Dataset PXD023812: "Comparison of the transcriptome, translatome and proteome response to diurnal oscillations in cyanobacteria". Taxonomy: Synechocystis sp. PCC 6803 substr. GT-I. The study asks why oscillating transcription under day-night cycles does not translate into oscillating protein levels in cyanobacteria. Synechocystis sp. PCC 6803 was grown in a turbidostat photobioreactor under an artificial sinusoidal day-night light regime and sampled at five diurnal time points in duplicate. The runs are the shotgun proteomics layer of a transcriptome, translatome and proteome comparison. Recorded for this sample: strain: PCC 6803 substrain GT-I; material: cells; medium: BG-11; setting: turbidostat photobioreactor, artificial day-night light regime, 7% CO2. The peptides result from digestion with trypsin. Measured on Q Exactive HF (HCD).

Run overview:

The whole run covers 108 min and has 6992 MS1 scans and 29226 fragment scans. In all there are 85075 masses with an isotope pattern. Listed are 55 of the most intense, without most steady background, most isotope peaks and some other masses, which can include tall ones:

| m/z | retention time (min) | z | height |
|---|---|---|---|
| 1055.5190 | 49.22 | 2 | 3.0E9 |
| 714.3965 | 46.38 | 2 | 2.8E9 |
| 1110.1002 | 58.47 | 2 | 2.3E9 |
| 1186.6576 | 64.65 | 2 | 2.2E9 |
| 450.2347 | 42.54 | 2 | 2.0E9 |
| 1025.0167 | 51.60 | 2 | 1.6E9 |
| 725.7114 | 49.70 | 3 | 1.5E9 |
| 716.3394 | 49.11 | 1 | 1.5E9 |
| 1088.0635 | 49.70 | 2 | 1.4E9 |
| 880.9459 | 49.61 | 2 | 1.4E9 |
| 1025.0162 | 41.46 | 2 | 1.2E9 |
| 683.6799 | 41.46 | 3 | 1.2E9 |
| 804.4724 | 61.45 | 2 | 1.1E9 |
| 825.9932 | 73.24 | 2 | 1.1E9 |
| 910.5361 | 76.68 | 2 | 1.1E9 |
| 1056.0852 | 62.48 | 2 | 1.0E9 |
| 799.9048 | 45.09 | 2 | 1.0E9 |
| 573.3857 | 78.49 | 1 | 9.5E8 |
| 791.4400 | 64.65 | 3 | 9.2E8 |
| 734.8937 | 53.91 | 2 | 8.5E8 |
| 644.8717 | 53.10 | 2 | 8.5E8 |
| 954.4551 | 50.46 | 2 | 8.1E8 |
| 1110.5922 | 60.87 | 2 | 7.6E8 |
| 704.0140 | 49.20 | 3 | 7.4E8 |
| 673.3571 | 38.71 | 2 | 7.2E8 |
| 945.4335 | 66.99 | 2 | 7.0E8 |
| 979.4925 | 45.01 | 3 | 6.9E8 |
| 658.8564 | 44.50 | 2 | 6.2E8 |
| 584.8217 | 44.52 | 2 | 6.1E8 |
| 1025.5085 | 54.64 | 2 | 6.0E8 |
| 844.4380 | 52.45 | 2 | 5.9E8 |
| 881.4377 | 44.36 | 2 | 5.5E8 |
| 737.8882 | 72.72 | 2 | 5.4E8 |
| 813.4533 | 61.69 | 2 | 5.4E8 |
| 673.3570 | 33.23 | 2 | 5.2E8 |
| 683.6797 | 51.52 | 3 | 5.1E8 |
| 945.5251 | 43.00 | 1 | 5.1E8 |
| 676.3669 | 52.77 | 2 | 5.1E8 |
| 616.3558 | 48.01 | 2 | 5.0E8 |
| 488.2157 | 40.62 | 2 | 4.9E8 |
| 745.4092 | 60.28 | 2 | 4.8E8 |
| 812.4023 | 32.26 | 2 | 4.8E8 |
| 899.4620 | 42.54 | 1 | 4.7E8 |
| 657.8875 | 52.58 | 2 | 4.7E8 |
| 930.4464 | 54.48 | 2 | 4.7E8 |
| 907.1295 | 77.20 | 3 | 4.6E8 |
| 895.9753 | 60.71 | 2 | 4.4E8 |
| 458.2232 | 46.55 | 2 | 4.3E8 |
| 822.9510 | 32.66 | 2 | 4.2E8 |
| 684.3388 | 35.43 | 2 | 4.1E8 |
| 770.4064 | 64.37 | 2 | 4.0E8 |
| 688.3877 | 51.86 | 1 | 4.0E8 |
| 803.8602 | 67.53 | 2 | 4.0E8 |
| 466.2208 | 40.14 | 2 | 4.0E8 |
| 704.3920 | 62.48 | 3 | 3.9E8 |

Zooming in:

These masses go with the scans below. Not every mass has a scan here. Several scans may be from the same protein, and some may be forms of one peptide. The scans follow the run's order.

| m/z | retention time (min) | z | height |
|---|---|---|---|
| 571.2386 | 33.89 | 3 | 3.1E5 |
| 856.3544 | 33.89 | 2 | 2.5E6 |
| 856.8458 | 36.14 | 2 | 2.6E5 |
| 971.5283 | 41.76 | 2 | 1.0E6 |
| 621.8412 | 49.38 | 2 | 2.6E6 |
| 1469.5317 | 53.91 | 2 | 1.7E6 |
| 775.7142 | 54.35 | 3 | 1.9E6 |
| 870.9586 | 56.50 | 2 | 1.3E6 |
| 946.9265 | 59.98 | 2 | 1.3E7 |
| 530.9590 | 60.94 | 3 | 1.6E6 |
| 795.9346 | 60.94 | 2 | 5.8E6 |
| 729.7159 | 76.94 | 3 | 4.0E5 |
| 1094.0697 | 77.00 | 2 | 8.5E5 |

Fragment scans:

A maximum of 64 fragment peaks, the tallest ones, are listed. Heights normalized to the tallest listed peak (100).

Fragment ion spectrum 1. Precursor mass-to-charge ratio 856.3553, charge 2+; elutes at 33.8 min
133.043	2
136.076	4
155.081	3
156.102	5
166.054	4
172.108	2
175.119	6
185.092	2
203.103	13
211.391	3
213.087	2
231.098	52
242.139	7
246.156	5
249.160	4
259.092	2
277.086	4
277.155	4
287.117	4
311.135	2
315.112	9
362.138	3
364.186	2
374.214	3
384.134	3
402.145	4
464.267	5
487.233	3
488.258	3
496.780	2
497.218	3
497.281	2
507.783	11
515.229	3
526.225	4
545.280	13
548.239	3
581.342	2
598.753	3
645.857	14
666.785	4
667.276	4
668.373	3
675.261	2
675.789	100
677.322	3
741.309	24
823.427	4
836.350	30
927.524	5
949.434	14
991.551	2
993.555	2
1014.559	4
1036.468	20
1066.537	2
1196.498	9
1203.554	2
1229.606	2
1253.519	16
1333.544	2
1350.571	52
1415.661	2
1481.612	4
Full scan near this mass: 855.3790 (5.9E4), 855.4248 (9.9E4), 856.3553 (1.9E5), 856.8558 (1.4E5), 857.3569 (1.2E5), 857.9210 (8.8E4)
Best candidate: TEMPGC[Carbamidomethyl]SLC[Carbamidomethyl]MGNQAR (almost certain)
From: Aconitate hydratase B (acnB, P74582)
Matched peaks: {"175.119": "y1", "246.156": "y2", "374.214": "y3", "488.258": "y4", "545.280": "y5", "836.350": "y7", "949.434": "y8", "1036.468": "y9", "1196.498": "y10", "598.753": "y10++", "1253.519": "y11", "1350.571": "y12", "675.789": "y12++", "1481.612": "y13", "741.309": "y13++", "231.098": "b2", "362.138": "b3", "1333.544": "y12-NH3", "666.785": "y12-H2O++", "667.276": "y12-NH3++", "213.087": "b2-H2O", "203.103": "a2", "155.081": "int(PG)", "315.112": "int(PGC[Carbamidomethyl])", "402.145": "int(PGC[Carbamidomethyl]S)", "515.229": "int(PGC[Carbamidomethyl]SL)", "675.261": "int(PGC[Carbamidomethyl]SLC[Carbamidomethyl])", "133.043": "immonium C(cam)"}

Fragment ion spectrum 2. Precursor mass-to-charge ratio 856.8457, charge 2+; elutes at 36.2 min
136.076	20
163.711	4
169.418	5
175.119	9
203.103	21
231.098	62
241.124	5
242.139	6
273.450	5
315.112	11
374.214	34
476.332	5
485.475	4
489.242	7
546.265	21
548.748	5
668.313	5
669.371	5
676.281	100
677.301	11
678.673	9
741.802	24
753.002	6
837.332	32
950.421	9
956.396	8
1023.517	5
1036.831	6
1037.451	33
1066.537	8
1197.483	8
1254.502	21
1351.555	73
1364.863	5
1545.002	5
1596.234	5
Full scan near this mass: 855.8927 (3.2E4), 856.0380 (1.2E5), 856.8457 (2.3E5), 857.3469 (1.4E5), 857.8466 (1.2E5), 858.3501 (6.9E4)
Against scan 1, this peptide measures about 0.98 Da heavier. Shared peaks include that scan's b2, y1 and y3. Moved by the same mass: that scan's y4 to 489.242, y5 to 546.265, y7 to 837.332, y8 to 950.421, y9 to 1037.451.
Best candidate: TEMPGC[Carbamidomethyl]SLC[Carbamidomethyl]MGN[Deamidated]QAR (almost certain)
From: Aconitate hydratase B (acnB, P74582)
Matched peaks: {"175.119": "y1", "374.214": "y3", "489.242": "y4", "546.265": "y5", "677.301": "y6", "837.332": "y7", "950.421": "y8", "1037.451": "y9", "1197.483": "y10", "1254.502": "y11", "1351.555": "y12", "676.281": "y12++", "741.802": "y13++", "231.098": "b2", "203.103": "a2", "315.112": "int(PGC[Carbamidomethyl])"}

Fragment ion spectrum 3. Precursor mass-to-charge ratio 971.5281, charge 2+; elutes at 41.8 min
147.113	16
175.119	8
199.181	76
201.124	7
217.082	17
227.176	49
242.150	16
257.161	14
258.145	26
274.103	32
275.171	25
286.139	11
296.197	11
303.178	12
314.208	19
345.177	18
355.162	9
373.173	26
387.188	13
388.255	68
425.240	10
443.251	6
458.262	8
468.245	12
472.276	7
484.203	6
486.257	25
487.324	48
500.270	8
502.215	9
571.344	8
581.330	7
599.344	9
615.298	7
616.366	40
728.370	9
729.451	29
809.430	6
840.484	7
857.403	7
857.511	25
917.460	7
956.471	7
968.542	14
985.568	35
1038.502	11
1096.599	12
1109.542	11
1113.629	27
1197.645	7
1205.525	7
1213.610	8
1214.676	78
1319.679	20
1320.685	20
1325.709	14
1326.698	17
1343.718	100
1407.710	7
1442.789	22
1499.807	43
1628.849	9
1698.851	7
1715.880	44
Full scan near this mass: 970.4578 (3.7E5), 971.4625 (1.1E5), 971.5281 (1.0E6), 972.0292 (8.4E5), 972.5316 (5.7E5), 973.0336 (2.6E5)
Best candidate: IISEGVETQQQLEVLQK (almost certain)
From: Slr1103 protein (slr1103, P72747)
Matched peaks: {"147.113": "y1", "275.171": "y2", "388.255": "y3", "487.324": "y4", "616.366": "y5", "729.451": "y6", "857.511": "y7", "985.568": "y8", "1113.629": "y9", "1214.676": "y10", "1343.718": "y11", "1442.789": "y12", "1499.807": "y13", "1628.849": "y14", "1715.880": "y15", "227.176": "b2", "314.208": "b3", "443.251": "b4", "500.270": "b5", "599.344": "b6", "1213.610": "b11", "1326.698": "b12", "257.161": "y2-H2O", "258.145": "y2-NH3", "840.484": "y7-NH3", "968.542": "y8-NH3", "1096.599": "y9-NH3", "1197.645": "y10-NH3", "1325.709": "y11-H2O", "1698.851": "y15-NH3", "296.197": "b3-H2O", "425.240": "b4-H2O", "581.330": "b6-H2O", "199.181": "a2", "472.276": "a5", "571.344": "a6", "201.124": "int(IS)", "217.082": "int(SE)", "242.150": "int(QL)", "274.103": "int(SEG)", "286.139": "int(EGV)", "373.173": "int(SEGV)", "387.188": "int(ISEG)"}

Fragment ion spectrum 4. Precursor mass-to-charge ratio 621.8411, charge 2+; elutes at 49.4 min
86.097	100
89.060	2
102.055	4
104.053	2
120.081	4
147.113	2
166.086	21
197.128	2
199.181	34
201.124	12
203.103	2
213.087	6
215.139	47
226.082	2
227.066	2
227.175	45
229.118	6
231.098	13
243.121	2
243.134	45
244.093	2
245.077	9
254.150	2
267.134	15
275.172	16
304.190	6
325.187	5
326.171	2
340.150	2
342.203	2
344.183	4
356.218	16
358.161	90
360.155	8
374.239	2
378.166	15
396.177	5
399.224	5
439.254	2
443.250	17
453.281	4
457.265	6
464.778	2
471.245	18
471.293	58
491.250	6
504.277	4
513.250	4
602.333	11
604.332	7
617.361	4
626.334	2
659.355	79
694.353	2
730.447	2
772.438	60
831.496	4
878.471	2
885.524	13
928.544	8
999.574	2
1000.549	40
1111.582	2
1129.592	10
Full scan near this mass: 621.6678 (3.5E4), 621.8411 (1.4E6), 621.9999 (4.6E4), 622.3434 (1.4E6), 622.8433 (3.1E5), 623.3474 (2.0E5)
Best candidate: IEDILGMPVGAK (almost certain)
From: Aconitate hydratase B (acnB, P74582)
Matched peaks: {"147.113": "y1", "275.172": "y3", "374.239": "y4", "471.293": "y5", "602.333": "y6", "659.355": "y7", "772.438": "y8", "885.524": "y9", "1000.549": "y10", "1129.592": "y11", "243.134": "b2", "358.161": "b3", "471.245": "b4", "201.124": "y2-NH3", "1111.582": "y11-H2O", "340.150": "b3-H2O", "215.139": "a2", "443.250": "a4", "197.128": "int(PV)", "199.181": "int(IL-CO)", "227.066": "int(ED-H2O)", "227.175": "int(IL)", "229.118": "int(DI)", "245.077": "int(ED)", "254.150": "int(PVG)", "325.187": "int(PVGA)", "342.203": "int(DIL)", "399.224": "int(DILG)", "86.097": "immonium L/I", "102.055": "immonium E", "104.053": "immonium M"}

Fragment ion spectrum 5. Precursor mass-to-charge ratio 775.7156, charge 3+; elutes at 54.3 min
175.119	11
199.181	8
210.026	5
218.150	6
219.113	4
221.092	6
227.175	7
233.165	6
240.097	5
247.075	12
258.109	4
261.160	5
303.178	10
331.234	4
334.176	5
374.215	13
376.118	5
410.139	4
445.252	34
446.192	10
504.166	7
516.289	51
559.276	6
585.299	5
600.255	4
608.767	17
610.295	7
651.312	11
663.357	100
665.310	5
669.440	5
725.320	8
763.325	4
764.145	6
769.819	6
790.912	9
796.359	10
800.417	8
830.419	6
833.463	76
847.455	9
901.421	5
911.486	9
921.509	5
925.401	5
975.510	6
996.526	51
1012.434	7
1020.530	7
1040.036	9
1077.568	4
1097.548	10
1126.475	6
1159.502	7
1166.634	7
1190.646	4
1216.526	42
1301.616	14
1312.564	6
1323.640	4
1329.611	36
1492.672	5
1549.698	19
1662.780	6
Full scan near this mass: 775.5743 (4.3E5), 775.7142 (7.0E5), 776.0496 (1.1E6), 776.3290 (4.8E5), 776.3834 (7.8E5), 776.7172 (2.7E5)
Best candidate: MDEQQLREEGIYGIFAAAGAR (almost certain)
From: Aconitate hydratase B (acnB, P74582)
Matched peaks: {"175.119": "y1", "303.178": "y3", "374.215": "y4", "445.252": "y5", "516.289": "y6", "663.357": "y7", "833.463": "y9", "996.526": "y10", "1166.634": "y12", "790.912": "y15++", "847.455": "y16++", "911.486": "y17++", "975.510": "y18++", "1040.036": "y19++", "1097.548": "y20++", "247.075": "b2", "376.118": "b3", "901.421": "b7", "1159.502": "b9", "1216.526": "b10", "608.767": "b10++", "1329.611": "b11", "665.310": "b11++", "1492.672": "b12", "1549.698": "b13", "1662.780": "b14", "600.255": "b10-NH3++", "1301.616": "a11", "219.113": "int(FA)", "221.092": "int(YG)", "233.165": "int(IF-CO)", "240.097": "int(EQ-H2O)", "258.109": "int(EQ)", "261.160": "int(IF)", "334.176": "int(GIY)"}
Further peaks fit a co-eluting peptide: VGEAGADYMAATADTMTEWNSEADNSAYR, 4+, precursor 775.07. Ions: y5 610.295, y6 725.320, b8 763.325, y7 796.359, y8 925.401, y9 1012.434, y10 1126.475, y11 1312.564

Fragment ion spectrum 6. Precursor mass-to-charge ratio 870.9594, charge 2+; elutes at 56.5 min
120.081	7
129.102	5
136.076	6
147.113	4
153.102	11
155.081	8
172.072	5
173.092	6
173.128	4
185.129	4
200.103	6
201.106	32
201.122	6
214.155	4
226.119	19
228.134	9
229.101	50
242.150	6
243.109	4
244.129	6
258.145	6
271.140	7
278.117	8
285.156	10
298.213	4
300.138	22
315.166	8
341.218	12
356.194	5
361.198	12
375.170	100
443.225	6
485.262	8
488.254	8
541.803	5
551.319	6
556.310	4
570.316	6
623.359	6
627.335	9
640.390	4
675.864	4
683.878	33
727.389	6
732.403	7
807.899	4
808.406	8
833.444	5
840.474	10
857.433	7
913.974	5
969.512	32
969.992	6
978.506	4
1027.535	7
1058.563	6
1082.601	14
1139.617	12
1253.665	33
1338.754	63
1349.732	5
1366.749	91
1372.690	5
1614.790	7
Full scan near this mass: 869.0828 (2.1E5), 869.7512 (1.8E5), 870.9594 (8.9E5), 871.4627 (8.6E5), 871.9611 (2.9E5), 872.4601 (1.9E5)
Best candidate: GFRPPTALEIGNLPMAG (almost certain)
From: Slr0351 protein (slr0351, Q57456)
Matched peaks: {"278.117": "y3", "375.170": "y4", "488.254": "y5", "361.198": "b3", "727.389": "b7", "840.474": "b8", "969.512": "b9", "485.262": "b9++", "1082.601": "b10", "541.803": "b10++", "1139.617": "b11", "570.316": "b11++", "1253.665": "b12", "627.335": "b12++", "1366.749": "b13", "683.878": "b13++", "732.403": "b14++", "833.444": "b16++", "1349.732": "b13-NH3", "1338.754": "a13", "155.081": "int(TA-H2O)", "172.072": "int(GN)", "173.092": "int(TA)", "185.129": "int(AL)", "201.106": "int(PM-CO)", "228.134": "int(NL)", "229.101": "int(PM)", "285.156": "int(IGN)", "300.138": "int(PMA)", "120.081": "immonium F"}

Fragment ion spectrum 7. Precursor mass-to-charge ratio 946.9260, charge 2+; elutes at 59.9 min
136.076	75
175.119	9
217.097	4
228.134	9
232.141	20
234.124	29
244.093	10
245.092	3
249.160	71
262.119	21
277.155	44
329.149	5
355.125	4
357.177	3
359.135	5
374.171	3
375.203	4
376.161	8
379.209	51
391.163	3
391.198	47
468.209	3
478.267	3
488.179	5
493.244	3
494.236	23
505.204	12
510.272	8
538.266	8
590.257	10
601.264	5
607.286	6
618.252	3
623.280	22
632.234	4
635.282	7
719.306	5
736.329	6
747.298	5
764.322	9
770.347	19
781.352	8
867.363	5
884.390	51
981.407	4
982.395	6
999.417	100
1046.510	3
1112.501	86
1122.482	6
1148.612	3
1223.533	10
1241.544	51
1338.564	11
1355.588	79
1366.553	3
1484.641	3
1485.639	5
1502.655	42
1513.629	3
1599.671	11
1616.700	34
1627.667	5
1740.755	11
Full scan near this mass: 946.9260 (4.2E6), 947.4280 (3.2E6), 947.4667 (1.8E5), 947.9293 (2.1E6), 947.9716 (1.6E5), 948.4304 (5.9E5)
Best candidate: YLNFNEIDNFEDFGR (almost certain)
From: Aconitate hydratase B (acnB, P74582)
Matched peaks: {"175.119": "y1", "232.141": "y2", "379.209": "y3", "494.236": "y4", "623.280": "y5", "770.347": "y6", "884.390": "y7", "999.417": "y8", "1112.501": "y9", "1241.544": "y10", "1355.588": "y11", "1502.655": "y12", "1616.700": "y13", "277.155": "b2", "391.198": "b3", "538.266": "b4", "781.352": "b6", "867.363": "y7-NH3", "981.407": "y8-H2O", "982.395": "y8-NH3", "1223.533": "y10-H2O", "1338.564": "y11-NH3", "1484.641": "y12-H2O", "1485.639": "y12-NH3", "1599.671": "y13-NH3", "374.171": "b3-NH3", "635.282": "b5-NH3", "764.322": "b6-NH3", "249.160": "a2", "510.272": "a4", "228.134": "int(LN)", "234.124": "int(NF-CO)", "244.093": "int(NE)", "262.119": "int(NF)", "357.177": "int(NEI)", "375.203": "int(LNF)", "376.161": "int(NFN)", "391.163": "int(FNE)", "505.204": "int(NFNE)", "136.076": "immonium Y"}

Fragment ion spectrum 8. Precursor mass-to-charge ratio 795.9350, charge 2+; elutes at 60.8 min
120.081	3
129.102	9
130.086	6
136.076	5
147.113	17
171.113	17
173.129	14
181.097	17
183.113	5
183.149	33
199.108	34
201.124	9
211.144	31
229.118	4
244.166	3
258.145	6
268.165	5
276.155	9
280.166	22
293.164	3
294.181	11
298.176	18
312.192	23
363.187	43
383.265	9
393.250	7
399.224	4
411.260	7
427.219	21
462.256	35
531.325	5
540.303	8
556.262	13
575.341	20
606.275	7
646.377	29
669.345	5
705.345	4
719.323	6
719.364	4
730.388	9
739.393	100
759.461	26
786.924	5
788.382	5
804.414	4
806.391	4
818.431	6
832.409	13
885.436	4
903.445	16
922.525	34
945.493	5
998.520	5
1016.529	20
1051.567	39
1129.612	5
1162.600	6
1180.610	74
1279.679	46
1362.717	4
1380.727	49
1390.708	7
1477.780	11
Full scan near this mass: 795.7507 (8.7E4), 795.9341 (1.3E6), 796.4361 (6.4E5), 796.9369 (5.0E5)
Best candidate: IPTVEEYLAIVSEK (almost certain)
From: Aconitate hydratase B (acnB, P74582)
Matched peaks: {"147.113": "y1", "276.155": "y2", "363.187": "y3", "462.256": "y4", "575.341": "y5", "646.377": "y6", "759.461": "y7", "922.525": "y8", "1051.567": "y9", "1180.610": "y10", "1279.679": "y11", "1380.727": "y12", "1477.780": "y13", "739.393": "y13++", "211.144": "b2", "312.192": "b3", "411.260": "b4", "540.303": "b5", "669.345": "b6", "832.409": "b7", "945.493": "b8", "1016.529": "b9", "1129.612": "b10", "129.102": "y1-H2O", "130.086": "y1-NH3", "258.145": "y2-H2O", "1162.600": "y10-H2O", "1362.717": "y12-H2O", "730.388": "y13-H2O++", "294.181": "b3-H2O", "393.250": "b4-H2O", "998.520": "b9-H2O", "183.149": "a2", "383.265": "a4", "804.414": "a7", "786.924": "precursor-H2O++", "171.113": "int(PT-CO)", "173.129": "int(TV-CO)", "181.097": "int(PT-H2O)", "183.113": "int(TV-H2O)", "199.108": "int(PT)", "201.124": "int(TV)", "229.118": "int(VE)", "280.166": "int(PTV-H2O)", "298.176": "int(PTV)", "427.219": "int(PTVE)", "556.262": "int(PTVEE)", "719.323": "int(PTVEEY)", "136.076": "immonium Y"}

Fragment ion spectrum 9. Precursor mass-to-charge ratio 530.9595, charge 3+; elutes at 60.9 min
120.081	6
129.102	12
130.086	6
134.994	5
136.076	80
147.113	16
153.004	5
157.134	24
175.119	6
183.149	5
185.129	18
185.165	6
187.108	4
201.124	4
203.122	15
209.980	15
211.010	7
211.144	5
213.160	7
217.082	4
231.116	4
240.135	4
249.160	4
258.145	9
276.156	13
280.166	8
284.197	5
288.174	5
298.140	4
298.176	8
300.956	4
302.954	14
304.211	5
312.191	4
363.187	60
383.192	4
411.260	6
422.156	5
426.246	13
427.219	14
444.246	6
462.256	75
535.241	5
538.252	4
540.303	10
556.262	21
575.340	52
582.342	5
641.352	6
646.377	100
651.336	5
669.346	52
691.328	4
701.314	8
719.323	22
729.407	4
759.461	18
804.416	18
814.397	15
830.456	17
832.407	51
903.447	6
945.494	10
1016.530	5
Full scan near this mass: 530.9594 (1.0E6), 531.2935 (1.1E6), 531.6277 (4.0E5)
The same neutral mass as scan 8, at another charge and at about the same time. Shared peaks include scan 8's b9, y1, y2, y3, y4, y5, y6 and y7.
Best candidate: IPTVEEYLAIVSEK (almost certain)
From: Aconitate hydratase B (acnB, P74582)
Matched peaks: {"147.113": "y1", "276.156": "y2", "363.187": "y3", "462.256": "y4", "575.340": "y5", "288.174": "y5++", "646.377": "y6", "759.461": "y7", "211.144": "b2", "312.191": "b3", "411.260": "b4", "540.303": "b5", "669.346": "b6", "832.407": "b7", "945.494": "b8", "1016.530": "b9", "129.102": "y1-H2O", "130.086": "y1-NH3", "258.145": "y2-H2O", "444.246": "y4-H2O", "651.336": "b6-H2O", "814.397": "b7-H2O", "183.149": "a2", "284.197": "a3", "641.352": "a6", "804.416": "a7", "157.134": "int(LA-CO)", "185.129": "int(LA)", "185.165": "int(IV-CO)", "187.108": "int(VS)", "201.124": "int(TV)", "213.160": "int(IV)", "217.082": "int(SE)", "280.166": "int(PTV-H2O)", "298.176": "int(PTV)", "422.156": "int(EEY)", "427.219": "int(PTVE)", "535.241": "int(EEYL)", "556.262": "int(PTVEE)", "719.323": "int(PTVEEY)", "136.076": "immonium Y"}

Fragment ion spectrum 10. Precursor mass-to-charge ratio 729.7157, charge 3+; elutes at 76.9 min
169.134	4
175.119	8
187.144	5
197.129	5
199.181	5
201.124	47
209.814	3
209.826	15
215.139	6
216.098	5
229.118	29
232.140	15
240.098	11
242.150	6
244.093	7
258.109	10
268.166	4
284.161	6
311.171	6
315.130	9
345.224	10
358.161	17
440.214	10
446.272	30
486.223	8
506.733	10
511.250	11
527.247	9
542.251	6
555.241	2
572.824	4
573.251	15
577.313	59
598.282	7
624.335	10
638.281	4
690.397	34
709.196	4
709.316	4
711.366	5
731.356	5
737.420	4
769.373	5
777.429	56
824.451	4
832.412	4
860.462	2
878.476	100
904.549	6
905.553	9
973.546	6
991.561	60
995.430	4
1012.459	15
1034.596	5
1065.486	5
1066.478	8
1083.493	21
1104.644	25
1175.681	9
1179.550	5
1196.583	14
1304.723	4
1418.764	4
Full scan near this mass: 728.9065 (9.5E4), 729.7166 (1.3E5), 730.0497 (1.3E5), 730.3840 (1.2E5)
Best candidate: DLEQSPVNEAIITSIMTLGR (almost certain)
From: Slr1103 protein (slr1103, P72747)
Matched peaks: {"175.119": "y1", "232.140": "y2", "345.224": "y3", "446.272": "y4", "577.313": "y5", "690.397": "y6", "777.429": "y7", "878.476": "y8", "991.561": "y9", "1104.644": "y10", "1175.681": "y11", "1304.723": "y12", "1418.764": "y13", "229.118": "b2", "358.161": "b3", "486.223": "b4", "573.251": "b5", "769.373": "b7", "1012.459": "b9", "1083.493": "b10", "1196.583": "b11", "860.462": "y8-H2O", "973.546": "y9-H2O", "555.241": "b5-H2O", "995.430": "b9-NH3", "1065.486": "b10-H2O", "1066.478": "b10-NH3", "1179.550": "b11-NH3", "201.124": "a2", "169.134": "int(PV-CO)", "187.144": "int(IT-CO)", "197.129": "int(PV)", "215.139": "int(IT)", "216.098": "int(QS)", "240.098": "int(EQ-H2O)", "244.093": "int(NE)", "258.109": "int(EQ)", "284.161": "int(SPV)", "311.171": "int(PVN)", "315.130": "int(NEA)", "440.214": "int(PVNE)", "511.250": "int(PVNEA)", "624.335": "int(PVNEAI)"}

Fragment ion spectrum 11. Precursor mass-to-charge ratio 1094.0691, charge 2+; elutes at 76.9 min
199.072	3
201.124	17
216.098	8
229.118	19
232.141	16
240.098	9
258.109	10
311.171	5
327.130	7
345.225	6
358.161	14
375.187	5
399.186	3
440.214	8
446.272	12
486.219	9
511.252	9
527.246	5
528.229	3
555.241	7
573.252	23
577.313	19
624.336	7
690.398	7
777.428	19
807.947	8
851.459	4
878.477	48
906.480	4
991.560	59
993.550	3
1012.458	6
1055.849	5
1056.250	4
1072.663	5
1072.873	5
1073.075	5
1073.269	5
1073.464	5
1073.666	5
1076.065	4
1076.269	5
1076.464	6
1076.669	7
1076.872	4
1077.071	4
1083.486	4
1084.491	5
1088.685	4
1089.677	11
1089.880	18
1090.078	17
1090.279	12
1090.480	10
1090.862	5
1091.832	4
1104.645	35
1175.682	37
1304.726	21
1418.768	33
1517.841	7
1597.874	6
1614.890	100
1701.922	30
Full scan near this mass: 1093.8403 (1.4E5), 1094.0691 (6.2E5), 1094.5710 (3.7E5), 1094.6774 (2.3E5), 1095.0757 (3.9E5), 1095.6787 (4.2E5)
Same neutral mass as scan 10, at another charge and at about the same time. Shared peaks include scan 10's y6, y7, y8, y9, y10, y11, y12 and y13.
Best candidate: DLEQSPVNEAIITSIMTLGR (almost certain)
From: Slr1103 protein (slr1103, P72747)
Matched peaks: {"232.141": "y2", "345.225": "y3", "446.272": "y4", "577.313": "y5", "690.398": "y6", "777.428": "y7", "878.477": "y8", "991.560": "y9", "1104.645": "y10", "1175.682": "y11", "1304.726": "y12", "1418.768": "y13", "1517.841": "y14", "1614.890": "y15", "807.947": "y15++", "1701.922": "y16", "851.459": "y16++", "229.118": "b2", "358.161": "b3", "486.219": "b4", "573.252": "b5", "1012.458": "b9", "1083.486": "b10", "1597.874": "y15-NH3", "906.480": "y17-H2O++", "555.241": "b5-H2O", "201.124": "a2", "216.098": "int(QS)", "240.098": "int(EQ-H2O)", "258.109": "int(EQ)", "311.171": "int(PVN)", "440.214": "int(PVNE)", "511.252": "int(PVNEA)", "624.336": "int(PVNEAI)", "1084.491": "b10 isotope"}

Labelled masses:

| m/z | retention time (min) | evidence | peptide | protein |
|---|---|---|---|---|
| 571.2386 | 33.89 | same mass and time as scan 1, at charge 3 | TEMPGC[Carbamidomethyl]SLC[Carbamidomethyl]MGNQAR | acnB |
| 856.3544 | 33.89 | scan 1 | TEMPGC[Carbamidomethyl]SLC[Carbamidomethyl]MGNQAR | acnB |
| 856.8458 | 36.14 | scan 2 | TEMPGC[Carbamidomethyl]SLC[Carbamidomethyl]MGN[Deamidated]QAR | acnB |
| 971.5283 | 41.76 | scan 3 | IISEGVETQQQLEVLQK | Slr1103 protein (P72747) |
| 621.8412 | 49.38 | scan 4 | IEDILGMPVGAK | acnB |
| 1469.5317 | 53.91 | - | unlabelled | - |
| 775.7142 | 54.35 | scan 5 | MDEQQLREEGIYGIFAAAGAR | acnB |
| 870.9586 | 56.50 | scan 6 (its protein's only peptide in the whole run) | GFRPPTALEIGNLPMAG | Slr0351 protein (Q57456) (rests on one peptide) |
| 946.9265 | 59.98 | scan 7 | YLNFNEIDNFEDFGR | acnB |
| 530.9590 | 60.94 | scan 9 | IPTVEEYLAIVSEK | acnB |
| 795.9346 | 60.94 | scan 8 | IPTVEEYLAIVSEK | acnB |
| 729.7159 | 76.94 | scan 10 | DLEQSPVNEAIITSIMTLGR | Slr1103 protein (P72747) |
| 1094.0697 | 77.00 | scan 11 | DLEQSPVNEAIITSIMTLGR | Slr1103 protein (P72747) |

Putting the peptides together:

- Scans 1, 2, 4, 5, 7, 8 and 9: 5 peptides of Aconitate hydratase B (acnB, P74582). These scans cover residues 732-767, 809-822, 833-847 and 857-868 of its 868 residues.
- Scans 3, 10 and 11: 2 peptides of Slr1103 protein (slr1103, P72747). These scans cover residues 630-649 and 655-671 of its 706 residues.